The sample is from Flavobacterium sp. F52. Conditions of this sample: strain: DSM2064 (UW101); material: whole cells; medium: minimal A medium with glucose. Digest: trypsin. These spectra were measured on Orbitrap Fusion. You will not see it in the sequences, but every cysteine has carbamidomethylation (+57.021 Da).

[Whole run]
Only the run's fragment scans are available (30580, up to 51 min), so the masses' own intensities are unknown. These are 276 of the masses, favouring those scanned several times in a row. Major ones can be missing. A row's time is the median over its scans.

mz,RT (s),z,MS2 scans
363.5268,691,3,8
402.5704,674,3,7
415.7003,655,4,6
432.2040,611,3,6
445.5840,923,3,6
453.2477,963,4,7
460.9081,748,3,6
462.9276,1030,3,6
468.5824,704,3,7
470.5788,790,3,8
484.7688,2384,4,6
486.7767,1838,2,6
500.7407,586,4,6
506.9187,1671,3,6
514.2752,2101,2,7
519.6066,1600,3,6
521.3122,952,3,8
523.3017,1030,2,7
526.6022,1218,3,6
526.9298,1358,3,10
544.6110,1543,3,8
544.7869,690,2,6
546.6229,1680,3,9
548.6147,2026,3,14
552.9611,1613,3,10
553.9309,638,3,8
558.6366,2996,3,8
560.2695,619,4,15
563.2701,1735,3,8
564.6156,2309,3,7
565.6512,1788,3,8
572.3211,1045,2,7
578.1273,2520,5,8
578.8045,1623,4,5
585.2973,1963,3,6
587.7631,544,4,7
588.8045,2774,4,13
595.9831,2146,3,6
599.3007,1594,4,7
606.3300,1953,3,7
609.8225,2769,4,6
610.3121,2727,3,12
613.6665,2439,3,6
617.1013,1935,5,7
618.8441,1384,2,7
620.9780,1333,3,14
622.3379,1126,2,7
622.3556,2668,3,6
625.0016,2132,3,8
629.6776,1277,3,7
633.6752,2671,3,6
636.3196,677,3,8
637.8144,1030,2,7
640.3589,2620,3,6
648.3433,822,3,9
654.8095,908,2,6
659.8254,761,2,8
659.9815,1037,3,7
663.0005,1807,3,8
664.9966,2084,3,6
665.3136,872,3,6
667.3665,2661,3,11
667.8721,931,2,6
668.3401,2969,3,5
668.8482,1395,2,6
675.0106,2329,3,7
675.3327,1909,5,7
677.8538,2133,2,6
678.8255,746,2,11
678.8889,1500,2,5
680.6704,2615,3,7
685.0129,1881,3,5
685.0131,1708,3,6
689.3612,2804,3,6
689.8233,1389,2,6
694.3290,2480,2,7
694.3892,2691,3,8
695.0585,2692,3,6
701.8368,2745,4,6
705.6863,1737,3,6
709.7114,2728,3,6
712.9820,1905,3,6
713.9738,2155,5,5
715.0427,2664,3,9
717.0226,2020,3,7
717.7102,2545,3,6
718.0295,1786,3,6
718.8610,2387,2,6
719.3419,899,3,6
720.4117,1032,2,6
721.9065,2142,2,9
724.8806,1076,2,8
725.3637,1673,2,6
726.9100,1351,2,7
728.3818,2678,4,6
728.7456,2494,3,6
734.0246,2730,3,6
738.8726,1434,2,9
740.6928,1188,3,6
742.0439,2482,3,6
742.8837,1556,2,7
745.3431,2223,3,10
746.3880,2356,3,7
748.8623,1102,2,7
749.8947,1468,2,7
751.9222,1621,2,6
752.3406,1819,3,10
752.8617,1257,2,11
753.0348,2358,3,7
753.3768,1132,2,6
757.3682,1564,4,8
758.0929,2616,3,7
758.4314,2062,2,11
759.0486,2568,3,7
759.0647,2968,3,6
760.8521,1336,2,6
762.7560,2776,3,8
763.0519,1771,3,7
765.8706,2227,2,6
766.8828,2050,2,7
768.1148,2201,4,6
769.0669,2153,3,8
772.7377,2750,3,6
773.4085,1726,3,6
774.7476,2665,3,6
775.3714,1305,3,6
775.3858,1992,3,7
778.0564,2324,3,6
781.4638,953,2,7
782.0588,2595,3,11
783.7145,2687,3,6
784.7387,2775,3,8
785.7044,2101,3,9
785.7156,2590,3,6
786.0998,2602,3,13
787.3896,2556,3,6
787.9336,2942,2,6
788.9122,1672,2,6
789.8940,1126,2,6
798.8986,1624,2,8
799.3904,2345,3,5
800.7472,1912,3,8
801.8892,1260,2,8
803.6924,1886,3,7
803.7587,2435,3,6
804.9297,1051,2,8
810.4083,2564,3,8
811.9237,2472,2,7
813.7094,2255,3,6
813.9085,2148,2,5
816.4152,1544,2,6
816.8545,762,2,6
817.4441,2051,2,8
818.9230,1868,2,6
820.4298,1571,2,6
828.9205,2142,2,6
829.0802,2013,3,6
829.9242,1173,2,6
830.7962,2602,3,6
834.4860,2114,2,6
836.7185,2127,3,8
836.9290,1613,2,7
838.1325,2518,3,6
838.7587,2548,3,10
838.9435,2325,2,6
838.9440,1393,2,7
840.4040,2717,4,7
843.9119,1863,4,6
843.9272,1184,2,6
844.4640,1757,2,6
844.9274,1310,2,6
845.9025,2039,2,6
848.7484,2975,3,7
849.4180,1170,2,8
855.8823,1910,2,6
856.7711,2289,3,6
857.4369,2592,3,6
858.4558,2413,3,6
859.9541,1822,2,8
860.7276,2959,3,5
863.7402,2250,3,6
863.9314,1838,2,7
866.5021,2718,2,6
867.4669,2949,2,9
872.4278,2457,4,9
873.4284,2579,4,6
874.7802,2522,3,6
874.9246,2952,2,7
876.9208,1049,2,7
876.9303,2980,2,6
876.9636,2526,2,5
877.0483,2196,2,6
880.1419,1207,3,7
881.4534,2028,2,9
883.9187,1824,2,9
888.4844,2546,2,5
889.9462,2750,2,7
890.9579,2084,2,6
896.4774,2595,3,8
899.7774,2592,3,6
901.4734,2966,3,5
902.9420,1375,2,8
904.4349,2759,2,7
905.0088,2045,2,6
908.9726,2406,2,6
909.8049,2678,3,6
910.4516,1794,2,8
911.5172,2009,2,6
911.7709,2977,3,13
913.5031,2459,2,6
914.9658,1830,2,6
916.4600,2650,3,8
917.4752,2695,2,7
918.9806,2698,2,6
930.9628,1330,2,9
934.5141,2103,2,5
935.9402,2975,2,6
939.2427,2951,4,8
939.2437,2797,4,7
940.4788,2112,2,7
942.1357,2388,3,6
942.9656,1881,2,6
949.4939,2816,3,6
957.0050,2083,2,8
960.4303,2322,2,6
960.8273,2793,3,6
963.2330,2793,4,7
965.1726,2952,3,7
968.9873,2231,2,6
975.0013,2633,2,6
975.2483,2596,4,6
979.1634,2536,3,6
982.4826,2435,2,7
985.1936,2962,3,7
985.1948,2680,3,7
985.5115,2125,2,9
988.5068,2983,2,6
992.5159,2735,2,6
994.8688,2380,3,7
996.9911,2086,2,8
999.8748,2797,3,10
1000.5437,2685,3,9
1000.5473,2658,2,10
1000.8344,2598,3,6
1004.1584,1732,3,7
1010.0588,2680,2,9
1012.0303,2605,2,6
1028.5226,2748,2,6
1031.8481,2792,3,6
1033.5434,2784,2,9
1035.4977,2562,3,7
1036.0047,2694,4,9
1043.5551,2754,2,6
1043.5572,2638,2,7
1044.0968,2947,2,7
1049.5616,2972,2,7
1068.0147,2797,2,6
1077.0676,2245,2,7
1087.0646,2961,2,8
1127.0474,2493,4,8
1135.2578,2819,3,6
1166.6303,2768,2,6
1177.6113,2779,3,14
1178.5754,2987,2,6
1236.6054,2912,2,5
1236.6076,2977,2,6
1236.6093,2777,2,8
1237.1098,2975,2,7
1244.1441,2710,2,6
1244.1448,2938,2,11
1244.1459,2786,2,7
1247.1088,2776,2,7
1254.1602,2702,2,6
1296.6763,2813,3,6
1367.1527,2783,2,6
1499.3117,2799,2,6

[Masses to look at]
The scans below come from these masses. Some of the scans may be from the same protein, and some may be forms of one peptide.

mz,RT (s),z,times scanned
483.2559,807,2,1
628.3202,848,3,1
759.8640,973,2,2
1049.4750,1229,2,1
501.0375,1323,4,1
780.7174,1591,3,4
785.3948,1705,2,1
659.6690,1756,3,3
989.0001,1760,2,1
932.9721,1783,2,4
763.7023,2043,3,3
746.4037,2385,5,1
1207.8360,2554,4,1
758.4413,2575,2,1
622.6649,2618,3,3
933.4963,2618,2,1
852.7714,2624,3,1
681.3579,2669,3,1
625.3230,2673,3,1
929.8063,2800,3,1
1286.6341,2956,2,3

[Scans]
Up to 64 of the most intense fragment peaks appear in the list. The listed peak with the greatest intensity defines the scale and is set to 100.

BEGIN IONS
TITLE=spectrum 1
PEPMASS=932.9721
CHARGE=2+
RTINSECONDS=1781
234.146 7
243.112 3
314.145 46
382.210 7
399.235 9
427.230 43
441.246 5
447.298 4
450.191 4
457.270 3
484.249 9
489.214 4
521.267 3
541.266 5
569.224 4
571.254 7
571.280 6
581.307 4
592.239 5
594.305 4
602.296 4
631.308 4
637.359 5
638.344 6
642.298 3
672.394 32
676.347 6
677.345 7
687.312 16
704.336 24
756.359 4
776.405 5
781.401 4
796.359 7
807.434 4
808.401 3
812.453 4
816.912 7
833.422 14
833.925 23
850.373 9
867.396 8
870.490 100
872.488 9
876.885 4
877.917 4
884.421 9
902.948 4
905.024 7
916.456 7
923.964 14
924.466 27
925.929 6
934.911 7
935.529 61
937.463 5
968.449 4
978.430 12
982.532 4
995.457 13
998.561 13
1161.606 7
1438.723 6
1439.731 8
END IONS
Identified fragments:
870.490: y(8)
314.145: b(3)
427.230: b(4)
672.394: y(6)
924.466: precursor-NH3++
704.336: b(7)
833.925: y(15)++ isotope
687.312: b(7)-NH3
923.964: precursor-H2O++
833.422: y(15)++
995.457: b(9)
998.561: y(9)
978.430: b(9)-NH3
850.373: b(8)-NH3
399.235: a(4)
484.249: b(5)
867.396: b(8)
1439.731: y(13) isotope
1161.606: y(10)
234.146: y(2)
1438.723: y(13)
541.266: b(6)
776.405: y(14)++
637.359: internal PTPELV
581.307: y(10)++
Proposed peptide: AQNIGGYYQPTPELVSK (confidence 0.99)

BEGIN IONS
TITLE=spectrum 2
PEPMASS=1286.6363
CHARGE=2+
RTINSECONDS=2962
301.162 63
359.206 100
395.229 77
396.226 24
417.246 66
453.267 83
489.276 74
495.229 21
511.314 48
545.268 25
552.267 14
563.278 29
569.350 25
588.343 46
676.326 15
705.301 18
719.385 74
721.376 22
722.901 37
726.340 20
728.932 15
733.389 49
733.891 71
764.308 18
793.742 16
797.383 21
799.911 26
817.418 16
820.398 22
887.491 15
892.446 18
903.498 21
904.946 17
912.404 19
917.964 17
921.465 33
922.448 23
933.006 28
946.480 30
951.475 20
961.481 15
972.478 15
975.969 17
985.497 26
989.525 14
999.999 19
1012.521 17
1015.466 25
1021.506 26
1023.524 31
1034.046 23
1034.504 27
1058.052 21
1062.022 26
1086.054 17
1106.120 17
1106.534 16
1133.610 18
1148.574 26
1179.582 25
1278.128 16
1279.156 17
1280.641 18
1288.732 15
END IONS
Identified fragments:
489.276: y(5)
719.385: y(7)
588.343: y(6)
563.278: b(5)
1062.022: y(20)++
545.268: b(5)-H2O
797.383: b(7)
903.498: y(9)
726.340: b(6)
912.404: b(8)
1133.610: y(11)
1278.128: precursor-NH3++
Proposed peptide: TNFSLYADGELDITEALMVSGAVR (confidence 0.90)

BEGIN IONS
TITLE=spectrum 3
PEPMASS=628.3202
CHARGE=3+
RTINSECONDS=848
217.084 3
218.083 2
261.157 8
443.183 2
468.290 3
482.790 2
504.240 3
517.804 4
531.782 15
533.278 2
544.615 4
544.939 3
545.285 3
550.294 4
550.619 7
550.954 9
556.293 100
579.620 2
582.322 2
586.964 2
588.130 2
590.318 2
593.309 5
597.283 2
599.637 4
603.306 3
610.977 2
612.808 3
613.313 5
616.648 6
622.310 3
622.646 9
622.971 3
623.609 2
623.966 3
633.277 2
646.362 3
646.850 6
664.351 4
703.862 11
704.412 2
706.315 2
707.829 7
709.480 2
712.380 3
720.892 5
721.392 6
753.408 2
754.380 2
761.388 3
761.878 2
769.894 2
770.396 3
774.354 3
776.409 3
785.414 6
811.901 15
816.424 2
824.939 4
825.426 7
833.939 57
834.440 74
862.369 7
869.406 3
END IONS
Identified fragments:
556.293: y(14)+++
834.440: y(14)++ isotope
833.939: y(14)++
811.901: b(14)++
622.646: precursor-NH3+++
261.157: y(2)
825.426: y(14)-NH3++
785.414: y(13)++
721.392: y(12)++ isotope
720.892: y(12)++
824.939: y(14)-H2O++
664.351: y(11)++
622.310: precursor-H2O+++
776.409: y(13)-H2O++
217.084: b(2)
504.240: y(4)
712.380: y(12)-NH3++
633.277: y(5)
443.183: b(4)
590.318: b(10)++
754.380: b(13)++
Proposed peptide: SEPEIKREPIAEQDNK (confidence 0.99)

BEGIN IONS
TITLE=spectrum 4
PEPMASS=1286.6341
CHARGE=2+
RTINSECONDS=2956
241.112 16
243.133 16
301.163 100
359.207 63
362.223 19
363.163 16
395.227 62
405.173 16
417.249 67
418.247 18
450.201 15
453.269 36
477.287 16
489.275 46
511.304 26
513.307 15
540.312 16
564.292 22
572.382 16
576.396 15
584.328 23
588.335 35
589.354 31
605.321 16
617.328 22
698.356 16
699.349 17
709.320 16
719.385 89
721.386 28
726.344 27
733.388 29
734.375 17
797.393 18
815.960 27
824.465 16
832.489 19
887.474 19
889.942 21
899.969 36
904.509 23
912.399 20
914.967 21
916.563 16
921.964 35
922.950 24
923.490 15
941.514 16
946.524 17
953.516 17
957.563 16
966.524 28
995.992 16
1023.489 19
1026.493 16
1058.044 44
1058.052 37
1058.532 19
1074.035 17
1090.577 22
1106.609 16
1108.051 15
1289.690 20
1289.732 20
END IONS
The same precursor as scan 2 and at about the same time. Recurring here: that scan's b(6), b(7), b(8), y(5), y(6) and y(7).
Identified fragments:
719.385: y(7)
489.275: y(5)
588.335: y(6)
726.344: b(6)
914.967: y(18)-H2O++
912.399: b(8)
797.393: b(7)
709.320: b(6)-NH3
363.163: b(3)
450.201: b(4)
Proposed peptide: TNFSLYADGELDITEALMVSGAVR (confidence 0.90)

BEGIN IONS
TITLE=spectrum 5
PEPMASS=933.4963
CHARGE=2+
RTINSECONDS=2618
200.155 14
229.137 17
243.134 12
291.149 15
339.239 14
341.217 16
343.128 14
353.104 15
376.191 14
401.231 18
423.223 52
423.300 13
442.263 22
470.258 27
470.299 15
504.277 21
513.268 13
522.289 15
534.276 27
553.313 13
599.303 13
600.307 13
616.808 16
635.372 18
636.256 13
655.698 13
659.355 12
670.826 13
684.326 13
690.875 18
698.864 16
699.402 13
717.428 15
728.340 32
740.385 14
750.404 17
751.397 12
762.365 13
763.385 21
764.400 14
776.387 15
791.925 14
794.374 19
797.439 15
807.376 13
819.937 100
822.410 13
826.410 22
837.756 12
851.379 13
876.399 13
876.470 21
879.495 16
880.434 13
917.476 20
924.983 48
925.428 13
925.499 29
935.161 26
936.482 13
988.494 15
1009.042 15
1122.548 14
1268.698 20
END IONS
Identified fragments:
819.937: y(13)++
423.223: y(3)
924.983: precursor-NH3++
728.340: b(6)
470.258: b(4)
442.263: a(4)
763.385: y(12)++
876.470: y(14)++
504.277: y(4)-H2O
635.372: y(5)
750.404: y(6)
341.217: b(3)
698.864: y(11)++
988.494: b(8)
522.289: y(4)
599.303: b(5)
Proposed peptide: NILEEEFIKDLVFEK (confidence 0.99)

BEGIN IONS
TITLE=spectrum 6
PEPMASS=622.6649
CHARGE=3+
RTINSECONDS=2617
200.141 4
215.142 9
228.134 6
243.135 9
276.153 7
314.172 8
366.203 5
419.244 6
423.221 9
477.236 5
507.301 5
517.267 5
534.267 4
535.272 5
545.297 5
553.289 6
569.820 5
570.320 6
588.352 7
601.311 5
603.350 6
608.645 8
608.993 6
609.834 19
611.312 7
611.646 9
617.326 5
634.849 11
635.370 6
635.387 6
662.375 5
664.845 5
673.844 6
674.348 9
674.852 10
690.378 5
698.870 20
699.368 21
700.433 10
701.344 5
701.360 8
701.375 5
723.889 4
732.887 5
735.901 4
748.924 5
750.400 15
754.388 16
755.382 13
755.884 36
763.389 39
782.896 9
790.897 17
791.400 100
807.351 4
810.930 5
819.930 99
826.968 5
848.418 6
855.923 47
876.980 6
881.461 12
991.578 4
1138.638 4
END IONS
The same neutral mass as scan 5, at another charge and at about the same time. Recurring here: scan 5's y(3), y(5), y(6), y(11)++, y(12)++ and y(13)++.
Identified fragments:
819.930: y(13)++
763.389: y(12)++
699.368: y(11)++ isotope
698.870: y(11)++
754.388: y(12)-H2O++
750.400: y(6)
423.221: y(3)
276.153: y(2)
635.370: y(5)
570.320: y(9)++ isotope
228.134: b(2)
810.930: y(13)-H2O++
569.820: y(9)++
200.141: a(2)
991.578: y(8)
1138.638: y(9)
Proposed peptide: NILEEEFIKDLVFEK (confidence 0.99)

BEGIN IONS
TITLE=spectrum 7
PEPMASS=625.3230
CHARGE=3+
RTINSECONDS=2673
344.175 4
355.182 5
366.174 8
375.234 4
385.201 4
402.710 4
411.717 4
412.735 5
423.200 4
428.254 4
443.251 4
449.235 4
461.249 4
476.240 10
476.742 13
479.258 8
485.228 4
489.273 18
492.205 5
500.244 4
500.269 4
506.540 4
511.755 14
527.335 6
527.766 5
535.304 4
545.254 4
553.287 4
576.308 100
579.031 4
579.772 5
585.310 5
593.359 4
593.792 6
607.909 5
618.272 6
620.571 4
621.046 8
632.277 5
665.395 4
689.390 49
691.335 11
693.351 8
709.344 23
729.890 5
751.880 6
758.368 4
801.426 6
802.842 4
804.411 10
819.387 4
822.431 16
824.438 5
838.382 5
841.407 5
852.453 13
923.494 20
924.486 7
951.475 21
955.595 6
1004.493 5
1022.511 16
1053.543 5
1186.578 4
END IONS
Identified fragments:
576.308: y(5)
689.390: y(6)
709.344: b(6)
951.475: b(8)
923.494: y(8)
489.273: y(4)
1022.511: b(9)
822.431: b(7)
511.755: b(9)++
852.453: y(7)
691.335: b(6)-H2O
804.411: b(7)-H2O
476.240: b(8)++
479.258: b(4)
693.351: b(12)++
366.174: b(3)
1004.493: b(9)-H2O
355.182: b(6)++
411.717: b(7)++
443.251: internal VLET
402.710: b(7)-H2O++
461.249: b(4)-H2O
375.234: y(3)
Proposed peptide: EHVLETLEAYISNLSR (confidence 0.99)

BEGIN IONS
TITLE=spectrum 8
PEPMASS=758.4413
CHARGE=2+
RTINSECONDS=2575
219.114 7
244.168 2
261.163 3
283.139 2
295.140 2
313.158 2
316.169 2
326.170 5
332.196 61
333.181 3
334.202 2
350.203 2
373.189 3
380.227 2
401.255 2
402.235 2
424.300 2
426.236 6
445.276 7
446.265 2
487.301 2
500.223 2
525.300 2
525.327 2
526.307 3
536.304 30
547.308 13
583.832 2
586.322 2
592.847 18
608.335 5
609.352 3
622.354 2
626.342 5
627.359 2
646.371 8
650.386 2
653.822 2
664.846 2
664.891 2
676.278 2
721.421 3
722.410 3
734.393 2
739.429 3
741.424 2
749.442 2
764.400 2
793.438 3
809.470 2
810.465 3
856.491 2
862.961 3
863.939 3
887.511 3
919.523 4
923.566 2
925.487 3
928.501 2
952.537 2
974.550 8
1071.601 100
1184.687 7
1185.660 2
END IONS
Identified fragments:
1071.601: y(10)
332.196: b(3)
536.304: y(10)++
592.847: y(11)++
547.308: y(5)
974.550: y(9)
646.371: y(6)
1184.687: y(11)
219.114: b(2)
445.276: b(4)
426.236: internal LPSQ
333.181: y(3)
887.511: y(8)
446.265: y(4)
583.832: y(11)-H2O++
380.227: y(7)++
525.300: internal PSQLV
952.537: b(9)-NH3
749.442: precursor-H2O++
Proposed peptide: AFLLPSQLVTIADK (confidence 0.99)

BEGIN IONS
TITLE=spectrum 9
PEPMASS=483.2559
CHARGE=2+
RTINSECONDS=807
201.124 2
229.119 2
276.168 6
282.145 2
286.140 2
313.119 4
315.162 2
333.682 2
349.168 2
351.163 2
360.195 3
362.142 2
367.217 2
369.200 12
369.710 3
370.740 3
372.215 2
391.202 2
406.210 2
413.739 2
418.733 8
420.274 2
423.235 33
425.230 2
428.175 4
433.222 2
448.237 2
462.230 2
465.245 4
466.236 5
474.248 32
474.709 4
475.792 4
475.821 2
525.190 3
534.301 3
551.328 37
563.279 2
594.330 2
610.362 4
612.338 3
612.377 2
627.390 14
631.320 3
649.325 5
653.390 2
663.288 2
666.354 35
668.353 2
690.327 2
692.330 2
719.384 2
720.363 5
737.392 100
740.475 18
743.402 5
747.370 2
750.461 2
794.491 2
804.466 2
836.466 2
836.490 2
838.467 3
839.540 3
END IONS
Identified fragments:
737.392: y(6)
551.328: y(4)
666.354: y(5)
423.235: y(3)
474.248: precursor-H2O++
369.200: y(6)++
418.733: y(7)++
276.168: y(2)
720.363: y(6)-NH3
649.325: y(5)-NH3
360.195: y(6)-H2O++
534.301: y(4)-NH3
201.124: a(2)
333.682: y(5)++
406.210: y(3)-NH3
836.466: y(7)
282.145: b(3)-H2O
719.384: y(6)-H2O
229.119: b(2)
286.140: internal VAD
Proposed peptide: EVADKFTR (confidence 0.99)

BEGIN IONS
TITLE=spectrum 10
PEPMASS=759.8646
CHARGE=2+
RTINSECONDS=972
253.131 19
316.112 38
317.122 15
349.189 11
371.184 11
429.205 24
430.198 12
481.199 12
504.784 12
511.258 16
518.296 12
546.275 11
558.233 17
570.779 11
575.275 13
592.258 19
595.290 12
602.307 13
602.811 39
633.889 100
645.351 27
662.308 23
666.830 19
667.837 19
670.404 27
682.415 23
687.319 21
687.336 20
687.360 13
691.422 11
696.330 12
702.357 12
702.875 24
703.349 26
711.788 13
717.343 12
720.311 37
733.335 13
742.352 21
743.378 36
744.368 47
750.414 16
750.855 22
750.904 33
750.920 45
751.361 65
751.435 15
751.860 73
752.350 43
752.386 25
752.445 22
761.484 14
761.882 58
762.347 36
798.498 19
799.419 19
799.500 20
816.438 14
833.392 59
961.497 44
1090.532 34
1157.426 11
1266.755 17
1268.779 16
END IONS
Identified fragments:
751.860: precursor-NH3++ isotope
751.361: precursor-NH3++
833.392: y(7)
961.497: y(8)
316.112: b(3)
720.311: y(6)
1090.532: y(9)
429.205: b(4)
750.855: precursor-H2O++
592.258: y(5)
799.419: b(7)
666.830: y(11)++
558.233: b(5)
602.307: y(10)++
702.357: y(12)++
Proposed peptide: DAEIEKIQEDNSK (confidence 0.99)

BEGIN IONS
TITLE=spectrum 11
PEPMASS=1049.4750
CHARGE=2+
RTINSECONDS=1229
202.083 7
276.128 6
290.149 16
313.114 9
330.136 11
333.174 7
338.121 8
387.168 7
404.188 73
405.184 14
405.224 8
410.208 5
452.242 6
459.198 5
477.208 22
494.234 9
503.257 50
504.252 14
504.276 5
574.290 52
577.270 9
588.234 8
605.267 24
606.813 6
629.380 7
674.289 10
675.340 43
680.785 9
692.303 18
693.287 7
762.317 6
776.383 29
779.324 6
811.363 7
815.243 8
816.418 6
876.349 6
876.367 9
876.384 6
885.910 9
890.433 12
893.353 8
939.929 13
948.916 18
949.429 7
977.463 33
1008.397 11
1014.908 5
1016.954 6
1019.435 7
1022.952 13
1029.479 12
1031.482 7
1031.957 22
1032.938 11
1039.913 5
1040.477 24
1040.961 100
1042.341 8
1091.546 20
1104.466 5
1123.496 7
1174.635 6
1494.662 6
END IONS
Identified fragments:
1040.961: precursor-NH3++
404.188: y(3)
574.290: y(5)
503.257: y(4)
675.340: y(6)
977.463: y(9)
776.383: y(7)
1040.477: precursor-H2O++
605.267: b(5)
477.208: b(4)
692.303: b(6)
290.149: y(2)
939.929: y(17)-H2O++
890.433: y(8)
330.136: b(3)
1008.397: b(9)
674.289: b(6)-H2O
577.270: a(5)
313.114: b(3)-NH3
588.234: b(5)-NH3
387.168: y(3)-NH3
202.083: b(2)
811.363: y(15)++
762.317: b(7)-NH3
779.324: b(7)
876.349: b(8)-NH3
876.384: y(16)-NH3++
459.198: b(4)-H2O
1104.466: b(10)-NH3
Proposed peptide: SNQFQSSNDLSNTTAVNDR (confidence 0.99)

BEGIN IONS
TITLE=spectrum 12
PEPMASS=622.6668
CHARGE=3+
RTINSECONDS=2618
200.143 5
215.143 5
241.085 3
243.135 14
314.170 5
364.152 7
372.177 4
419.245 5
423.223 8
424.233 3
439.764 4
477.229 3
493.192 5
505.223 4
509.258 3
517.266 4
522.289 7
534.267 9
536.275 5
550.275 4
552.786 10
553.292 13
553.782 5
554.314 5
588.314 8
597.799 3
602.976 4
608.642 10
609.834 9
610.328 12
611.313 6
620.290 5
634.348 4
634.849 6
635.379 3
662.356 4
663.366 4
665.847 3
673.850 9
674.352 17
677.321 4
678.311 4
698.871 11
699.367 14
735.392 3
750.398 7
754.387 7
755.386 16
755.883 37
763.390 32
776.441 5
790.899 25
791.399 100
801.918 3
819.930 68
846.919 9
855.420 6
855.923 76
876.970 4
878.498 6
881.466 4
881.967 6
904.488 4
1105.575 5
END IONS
The same neutral mass as scan 5, at another charge and at about the same time. Recurring here: scan 5's y(3), y(4), y(5), y(6), y(11)++, y(12)++ and y(13)++.
Identified fragments:
819.930: y(13)++
763.390: y(12)++
699.367: y(11)++ isotope
698.871: y(11)++
423.223: y(3)
754.387: y(12)-H2O++
522.289: y(4)
750.398: y(6)
634.849: y(10)++ isotope
878.498: y(7)
372.177: internal LEE
634.348: y(10)++
635.379: y(5)
Proposed peptide: NILEEEFIKDLVFEK (confidence 0.99)

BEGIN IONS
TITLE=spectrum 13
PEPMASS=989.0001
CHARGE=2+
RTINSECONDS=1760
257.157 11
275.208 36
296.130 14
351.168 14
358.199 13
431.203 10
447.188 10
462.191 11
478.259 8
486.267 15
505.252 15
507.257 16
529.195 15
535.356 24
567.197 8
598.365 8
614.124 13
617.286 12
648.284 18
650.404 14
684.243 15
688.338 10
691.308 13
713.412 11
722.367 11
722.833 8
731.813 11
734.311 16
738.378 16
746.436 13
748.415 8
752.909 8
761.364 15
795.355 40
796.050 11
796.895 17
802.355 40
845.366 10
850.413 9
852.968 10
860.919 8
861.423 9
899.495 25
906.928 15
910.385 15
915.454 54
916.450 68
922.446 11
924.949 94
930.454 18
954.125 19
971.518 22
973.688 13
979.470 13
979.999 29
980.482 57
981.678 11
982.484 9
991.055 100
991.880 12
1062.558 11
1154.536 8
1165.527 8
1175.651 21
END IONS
Identified fragments:
924.949: y(15)++
916.450: y(15)-NH3++
980.482: precursor-NH3++
802.355: b(7)
795.355: b(13)++
275.208: y(2)
979.999: precursor-H2O++
899.495: y(7)
535.356: y(4)
1175.651: y(9)
906.928: b(15)-H2O++
257.157: b(2)
1062.558: y(8)
861.423: y(14)++ isotope
860.919: y(14)++
1165.527: b(10)
Proposed peptide: KQETEADLYSYNFLKK (confidence 0.99)

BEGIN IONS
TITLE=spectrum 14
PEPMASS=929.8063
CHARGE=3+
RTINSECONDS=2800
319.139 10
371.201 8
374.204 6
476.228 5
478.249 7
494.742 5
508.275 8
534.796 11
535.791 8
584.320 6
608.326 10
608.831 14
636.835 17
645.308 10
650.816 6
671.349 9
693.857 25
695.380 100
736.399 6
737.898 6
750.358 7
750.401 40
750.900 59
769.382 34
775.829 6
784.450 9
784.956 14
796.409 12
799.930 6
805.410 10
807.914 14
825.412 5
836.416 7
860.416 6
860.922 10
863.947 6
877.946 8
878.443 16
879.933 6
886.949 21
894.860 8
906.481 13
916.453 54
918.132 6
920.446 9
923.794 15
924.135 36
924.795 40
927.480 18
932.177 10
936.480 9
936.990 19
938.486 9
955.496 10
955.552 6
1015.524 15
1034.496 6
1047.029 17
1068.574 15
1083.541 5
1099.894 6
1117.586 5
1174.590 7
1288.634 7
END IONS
Identified fragments:
695.380: b(6)
750.900: b(13)++ isotope
916.453: y(7)
750.401: b(13)++
924.135: precursor-NH3+++
769.382: y(6)
693.857: b(12)++
886.949: b(16)++
936.990: b(17)++ isotope
927.480: b(17)-H2O++
1047.029: y(18)++
636.835: b(11)++
878.443: b(16)-NH3++
1015.524: y(8)
923.794: precursor-H2O+++
1068.574: b(9)
608.831: b(10)++ isotope
807.914: b(14)++
534.796: b(9)++
319.139: internal FGN
608.326: b(10)++
860.922: y(15)++ isotope
955.496: b(8)
936.480: b(17)++
371.201: b(3)
877.946: b(16)-H2O++
508.275: y(4)
478.249: b(8)++
836.416: b(15)++
374.204: internal IPY
860.416: y(15)++
1083.541: b(19)++
Proposed peptide: DRVPNIPYLFGNLDGTVFFNDVFK (confidence 0.99)

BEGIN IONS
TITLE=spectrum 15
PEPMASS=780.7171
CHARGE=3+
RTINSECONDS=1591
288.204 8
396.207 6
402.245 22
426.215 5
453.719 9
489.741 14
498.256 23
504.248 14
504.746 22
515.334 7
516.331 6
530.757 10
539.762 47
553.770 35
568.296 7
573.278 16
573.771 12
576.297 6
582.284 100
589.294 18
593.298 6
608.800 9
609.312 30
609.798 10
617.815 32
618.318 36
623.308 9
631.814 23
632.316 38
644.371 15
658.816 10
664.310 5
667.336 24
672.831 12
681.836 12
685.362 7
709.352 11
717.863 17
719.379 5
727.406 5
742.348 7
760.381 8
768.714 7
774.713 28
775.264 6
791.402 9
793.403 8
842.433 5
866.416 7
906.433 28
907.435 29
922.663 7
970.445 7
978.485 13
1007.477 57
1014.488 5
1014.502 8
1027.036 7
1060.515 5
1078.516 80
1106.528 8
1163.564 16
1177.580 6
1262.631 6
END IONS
Identified fragments:
582.284: b(12)++
1078.516: y(9)
1007.477: y(8)
539.762: y(9)++
618.318: y(11)++ isotope
553.770: b(11)++
617.815: y(11)++
609.312: b(5)
907.435: b(9)
906.433: y(7)
774.713: precursor-H2O+++
667.336: b(14)++
631.814: b(13)++
402.245: y(3)
589.294: y(10)++
717.863: b(15)++
573.278: b(12)-H2O++
1163.564: b(12)
644.371: y(5)
504.248: y(8)++
489.741: b(10)++
978.485: b(10)
681.836: y(12)++
672.831: y(12)-H2O++
573.771: b(12)-NH3++
709.352: b(15)-NH3++
658.816: b(14)-NH3++
530.757: y(9)-H2O++
623.308: b(13)-NH3++
453.719: y(7)++
791.402: y(6)
608.800: y(11)-H2O++
793.403: b(7)
288.204: y(2)
1106.528: b(11)
866.416: y(17)++
515.334: y(4)
1262.631: b(13)
1177.580: y(10)
396.207: y(6)++
842.433: y(7)-CH4SO
727.406: y(6)-CH4SO
1060.515: y(9)-H2O
Proposed peptide: VMIHQPSGGAQGVATDM[Oxidation]EINLR (confidence 0.99)

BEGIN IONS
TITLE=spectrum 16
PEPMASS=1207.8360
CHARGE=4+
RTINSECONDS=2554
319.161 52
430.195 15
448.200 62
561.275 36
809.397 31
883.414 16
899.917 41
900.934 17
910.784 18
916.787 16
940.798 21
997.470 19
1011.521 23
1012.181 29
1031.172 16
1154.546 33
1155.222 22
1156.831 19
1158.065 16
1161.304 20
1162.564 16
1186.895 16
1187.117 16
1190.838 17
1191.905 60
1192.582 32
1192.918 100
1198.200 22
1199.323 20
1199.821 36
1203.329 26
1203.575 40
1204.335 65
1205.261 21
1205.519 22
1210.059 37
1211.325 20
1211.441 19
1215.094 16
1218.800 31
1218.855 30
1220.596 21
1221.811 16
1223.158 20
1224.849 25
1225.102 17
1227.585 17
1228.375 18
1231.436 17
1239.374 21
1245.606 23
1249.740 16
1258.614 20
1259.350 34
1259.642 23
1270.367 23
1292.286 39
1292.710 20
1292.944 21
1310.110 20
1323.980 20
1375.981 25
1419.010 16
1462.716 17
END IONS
Identified fragments: no assignments
Proposed peptide: no reliable match

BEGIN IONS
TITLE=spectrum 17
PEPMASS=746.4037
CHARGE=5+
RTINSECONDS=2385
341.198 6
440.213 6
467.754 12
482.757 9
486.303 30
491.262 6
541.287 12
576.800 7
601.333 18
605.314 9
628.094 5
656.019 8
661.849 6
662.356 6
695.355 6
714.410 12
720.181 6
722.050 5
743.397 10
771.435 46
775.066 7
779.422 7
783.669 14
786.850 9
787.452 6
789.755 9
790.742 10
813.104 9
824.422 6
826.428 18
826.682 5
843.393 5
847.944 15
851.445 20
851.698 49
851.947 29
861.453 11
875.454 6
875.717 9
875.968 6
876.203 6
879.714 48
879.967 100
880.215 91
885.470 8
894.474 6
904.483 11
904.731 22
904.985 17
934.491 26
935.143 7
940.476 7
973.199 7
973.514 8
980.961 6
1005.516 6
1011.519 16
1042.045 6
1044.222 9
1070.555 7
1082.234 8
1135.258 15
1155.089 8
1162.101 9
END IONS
Identified fragments: no assignments
Proposed peptide: unassigned

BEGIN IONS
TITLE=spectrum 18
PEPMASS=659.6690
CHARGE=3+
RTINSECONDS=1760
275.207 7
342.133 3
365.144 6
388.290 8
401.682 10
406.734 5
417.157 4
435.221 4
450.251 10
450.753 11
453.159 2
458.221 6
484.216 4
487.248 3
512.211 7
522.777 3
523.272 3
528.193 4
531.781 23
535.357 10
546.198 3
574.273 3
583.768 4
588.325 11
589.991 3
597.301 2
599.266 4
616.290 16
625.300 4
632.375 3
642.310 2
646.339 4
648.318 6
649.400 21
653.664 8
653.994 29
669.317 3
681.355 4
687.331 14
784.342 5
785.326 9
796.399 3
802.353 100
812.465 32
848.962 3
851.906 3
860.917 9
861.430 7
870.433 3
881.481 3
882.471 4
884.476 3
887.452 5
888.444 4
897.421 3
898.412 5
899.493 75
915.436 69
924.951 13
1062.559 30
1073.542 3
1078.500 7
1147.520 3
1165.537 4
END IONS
Same neutral mass as scan 13, at another charge and at about the same time. The peaks in common include scan 13's b(7), b(10), y(2), y(4), y(7), y(8), y(14)++ and y(15)++.
Identified fragments:
802.353: b(7)
899.493: y(7)
915.436: b(8)
812.465: y(6)
1062.559: y(8)
653.994: precursor-NH3+++
531.781: y(8)++
649.400: y(5)
616.290: b(5)
687.331: b(6)
924.951: y(15)++
450.753: y(7)++ isotope
588.325: y(9)++
450.251: y(7)++
401.682: b(7)++
535.357: y(4)
860.917: y(14)++
785.326: b(7)-NH3
653.664: precursor-H2O+++
388.290: y(3)
512.211: internal SYNF
275.207: y(2)
1078.500: b(9)
365.144: internal SYN
458.221: b(8)++
898.412: b(8)-NH3
784.342: b(7)-H2O
406.734: y(6)++
599.266: b(5)-NH3
1165.537: b(10)
681.355: y(11)++
417.157: internal TEAD
882.471: y(7)-NH3
897.421: b(8)-H2O
796.399: y(13)++
487.248: b(4)
851.906: b(14)++
881.481: y(7)-H2O
523.272: y(8)-NH3++
522.777: y(8)-H2O++
632.375: y(5)-NH3
1147.520: b(10)-H2O
669.317: b(6)-H2O
Proposed peptide: KQETEADLYSYNFLKK (confidence 0.99)

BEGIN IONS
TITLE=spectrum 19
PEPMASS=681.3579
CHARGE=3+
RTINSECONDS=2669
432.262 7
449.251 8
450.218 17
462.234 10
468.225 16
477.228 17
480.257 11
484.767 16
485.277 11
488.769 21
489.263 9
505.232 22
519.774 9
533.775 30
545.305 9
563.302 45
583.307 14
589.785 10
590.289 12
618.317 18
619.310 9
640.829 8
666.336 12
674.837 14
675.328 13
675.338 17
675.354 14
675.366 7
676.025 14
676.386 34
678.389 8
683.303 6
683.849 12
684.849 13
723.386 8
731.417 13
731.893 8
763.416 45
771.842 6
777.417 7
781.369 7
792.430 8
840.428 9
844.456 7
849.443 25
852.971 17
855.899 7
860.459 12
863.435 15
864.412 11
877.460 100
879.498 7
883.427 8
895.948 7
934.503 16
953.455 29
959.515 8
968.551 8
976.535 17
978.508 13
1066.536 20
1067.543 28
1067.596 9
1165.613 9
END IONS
Identified fragments:
877.460: y(8)
563.302: y(5)
763.416: y(7)
676.386: y(6)
533.775: b(10)++
953.455: b(9)
488.769: y(9)++
1066.536: b(10)
852.971: y(16)++
450.218: y(4)
976.535: y(9)
477.228: b(9)++
675.338: b(13)-H2O++ isotope
934.503: y(17)++
468.225: b(9)-H2O++
583.307: b(11)++
674.837: b(13)-H2O++
675.354: precursor-H2O+++
675.328: b(13)-NH3++
683.849: b(13)++
480.257: y(9)-NH3++
864.412: b(8)-H2O
545.305: y(10)++
1165.613: b(11)
781.369: b(7)
844.456: y(16)-NH3++
Proposed peptide: SSYSDKLTAIVNSLLTDSK (confidence 0.99)

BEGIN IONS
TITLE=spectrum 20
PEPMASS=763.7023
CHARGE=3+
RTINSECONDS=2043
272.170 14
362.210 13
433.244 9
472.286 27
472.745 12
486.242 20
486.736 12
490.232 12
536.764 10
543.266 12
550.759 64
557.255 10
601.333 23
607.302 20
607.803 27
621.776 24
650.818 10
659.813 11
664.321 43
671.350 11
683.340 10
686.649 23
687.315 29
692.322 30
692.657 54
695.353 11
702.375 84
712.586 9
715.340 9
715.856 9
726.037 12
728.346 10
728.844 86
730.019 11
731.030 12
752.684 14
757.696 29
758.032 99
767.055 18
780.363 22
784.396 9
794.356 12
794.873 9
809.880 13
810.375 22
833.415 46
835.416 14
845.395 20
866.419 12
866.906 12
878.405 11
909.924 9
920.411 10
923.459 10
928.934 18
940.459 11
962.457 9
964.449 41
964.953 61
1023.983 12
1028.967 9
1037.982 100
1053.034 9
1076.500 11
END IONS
Identified fragments:
1037.982: y(17)++
758.032: precursor-NH3+++
728.844: b(12)++
702.375: y(6)
550.759: b(9)++
964.953: y(16)++ isotope
692.657: y(17)+++ isotope
833.415: y(7)
664.321: b(11)++
964.449: y(16)++
692.322: y(17)+++
757.696: precursor-H2O+++
607.803: b(10)++ isotope
472.286: y(4)
601.333: y(5)
810.375: y(13)++ isotope
607.302: b(10)++
486.242: b(8)++
928.934: y(15)++
272.170: y(2)
362.210: b(3)
809.880: y(13)++
794.356: b(13)++
659.813: y(11)++
671.350: b(6)
878.405: y(14)++
1076.500: y(9)
730.019: y(18)+++
650.818: y(11)-H2O++
920.411: y(15)-NH3++
728.346: y(12)++
962.457: y(8)
433.244: b(4)
1028.967: y(17)-H2O++
Proposed peptide: TLFATHYHELNEMTESLPR (confidence 0.99)

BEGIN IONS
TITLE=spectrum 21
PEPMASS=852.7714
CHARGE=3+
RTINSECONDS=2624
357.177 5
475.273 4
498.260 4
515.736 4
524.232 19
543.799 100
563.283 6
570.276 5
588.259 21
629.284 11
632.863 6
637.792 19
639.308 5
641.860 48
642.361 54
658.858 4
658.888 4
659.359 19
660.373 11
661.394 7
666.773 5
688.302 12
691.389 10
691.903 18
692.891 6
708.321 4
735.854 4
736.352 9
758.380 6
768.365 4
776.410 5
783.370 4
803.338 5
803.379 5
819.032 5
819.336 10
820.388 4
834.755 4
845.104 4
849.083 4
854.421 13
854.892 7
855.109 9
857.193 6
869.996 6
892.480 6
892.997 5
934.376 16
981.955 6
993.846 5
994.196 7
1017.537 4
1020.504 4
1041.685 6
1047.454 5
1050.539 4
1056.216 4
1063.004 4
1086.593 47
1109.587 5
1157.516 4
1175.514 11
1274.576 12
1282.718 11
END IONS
Identified fragments:
543.799: y(10)++
642.361: y(12)++ isotope
641.860: y(12)++
1086.593: y(10)
934.376: b(8)
688.302: b(6)
1274.576: b(11)
660.373: y(6)
1282.718: y(12)
1175.514: b(10)
819.336: b(7)
691.389: y(13)++
632.863: y(12)-H2O++
758.380: y(7)-NH3
1047.454: b(9)
357.177: internal DLQ
1157.516: b(10)-H2O
Proposed peptide: WTSQNAMDLQVPVPTIDAAVIMR (confidence 0.90)

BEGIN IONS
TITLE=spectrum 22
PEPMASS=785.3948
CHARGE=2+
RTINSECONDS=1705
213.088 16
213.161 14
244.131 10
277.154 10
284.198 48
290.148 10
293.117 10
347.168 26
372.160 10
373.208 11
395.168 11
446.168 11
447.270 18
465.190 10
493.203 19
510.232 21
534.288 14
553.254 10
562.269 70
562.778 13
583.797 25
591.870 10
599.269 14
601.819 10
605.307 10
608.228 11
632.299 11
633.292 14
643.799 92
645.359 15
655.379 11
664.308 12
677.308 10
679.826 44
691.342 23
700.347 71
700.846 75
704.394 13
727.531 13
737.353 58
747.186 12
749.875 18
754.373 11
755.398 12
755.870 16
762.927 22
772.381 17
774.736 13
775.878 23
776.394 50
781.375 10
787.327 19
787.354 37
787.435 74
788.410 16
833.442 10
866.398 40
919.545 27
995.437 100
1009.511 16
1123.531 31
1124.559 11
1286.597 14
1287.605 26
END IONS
Identified fragments:
995.437: y(8)
643.799: y(10)++
700.846: y(11)++ isotope
700.347: y(11)++
562.269: y(9)++
737.353: y(6)
776.394: precursor-H2O++
284.198: b(3)
866.398: y(7)
1123.531: y(9)
347.168: y(3)
691.342: y(11)-H2O++
510.232: y(4)
493.203: y(4)-NH3
749.875: y(12)++
213.161: internal VI
1286.597: y(10)
534.288: internal IYKE
704.394: b(6)
277.154: internal IY
833.442: b(7)
605.307: y(5)-H2O
290.148: y(2)
Proposed peptide: AVIYKEENLYGDR (confidence 0.99)

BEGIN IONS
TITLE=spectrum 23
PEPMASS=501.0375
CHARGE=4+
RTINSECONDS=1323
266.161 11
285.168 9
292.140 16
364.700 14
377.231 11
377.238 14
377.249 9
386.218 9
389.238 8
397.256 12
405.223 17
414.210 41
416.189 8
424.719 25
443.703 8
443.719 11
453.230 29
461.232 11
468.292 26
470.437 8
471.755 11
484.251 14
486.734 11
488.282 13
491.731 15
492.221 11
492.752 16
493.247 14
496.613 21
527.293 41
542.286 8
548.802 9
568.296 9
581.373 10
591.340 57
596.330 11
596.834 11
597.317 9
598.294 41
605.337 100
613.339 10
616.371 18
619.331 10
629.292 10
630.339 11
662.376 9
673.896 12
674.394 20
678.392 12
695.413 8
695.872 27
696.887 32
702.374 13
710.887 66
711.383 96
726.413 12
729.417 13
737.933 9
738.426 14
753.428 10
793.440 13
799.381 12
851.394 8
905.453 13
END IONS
Identified fragments:
605.337: b(10)++
711.383: b(12)++ isotope
710.887: b(12)++
414.210: b(3)
527.293: b(4)
468.292: y(4)
702.374: b(12)-NH3++
729.417: y(13)-NH3++
397.256: y(3)
678.392: y(6)-NH3
673.896: y(12)++
596.330: b(10)-H2O++
596.834: b(10)-H2O++ isotope
266.161: y(2)-H2O
581.373: y(5)
548.802: b(9)++
737.933: y(13)++
285.168: b(2)
386.218: a(3)
695.413: y(6)
Proposed peptide: RQELQTSRPLPNIALHK (confidence 0.99)

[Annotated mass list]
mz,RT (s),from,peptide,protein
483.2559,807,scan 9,EVADKFTR,-
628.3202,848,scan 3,SEPEIKREPIAEQDNK,-
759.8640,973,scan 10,DAEIEKIQEDNSK,-
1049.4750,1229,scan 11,SNQFQSSNDLSNTTAVNDR,-
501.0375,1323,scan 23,RQELQTSRPLPNIALHK,-
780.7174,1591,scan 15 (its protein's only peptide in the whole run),VMIHQPSGGAQGVATDM[Oxidation]EINLR,clpP (rests on one peptide)
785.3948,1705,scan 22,AVIYKEENLYGDR,-
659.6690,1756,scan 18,KQETEADLYSYNFLKK,-
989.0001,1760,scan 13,KQETEADLYSYNFLKK,-
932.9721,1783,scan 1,AQNIGGYYQPTPELVSK,-
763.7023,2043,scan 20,TLFATHYHELNEMTESLPR,-
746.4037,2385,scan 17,not assigned,-
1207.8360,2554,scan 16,not assigned,-
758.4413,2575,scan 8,AFLLPSQLVTIADK,-
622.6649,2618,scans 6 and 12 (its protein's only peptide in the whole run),NILEEEFIKDLVFEK,DUF4268 domain containing protein (A0A444VUI4) (rests on one peptide)
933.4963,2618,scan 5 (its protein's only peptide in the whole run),NILEEEFIKDLVFEK,DUF4268 domain containing protein (A0A444VUI4) (rests on one peptide)
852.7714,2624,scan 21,WTSQNAMDLQVPVPTIDAAVIMR,-
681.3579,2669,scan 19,SSYSDKLTAIVNSLLTDSK,-
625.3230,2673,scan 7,EHVLETLEAYISNLSR,-
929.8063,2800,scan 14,DRVPNIPYLFGNLDGTVFFNDVFK,-
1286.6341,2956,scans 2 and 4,TNFSLYADGELDITEALMVSGAVR,-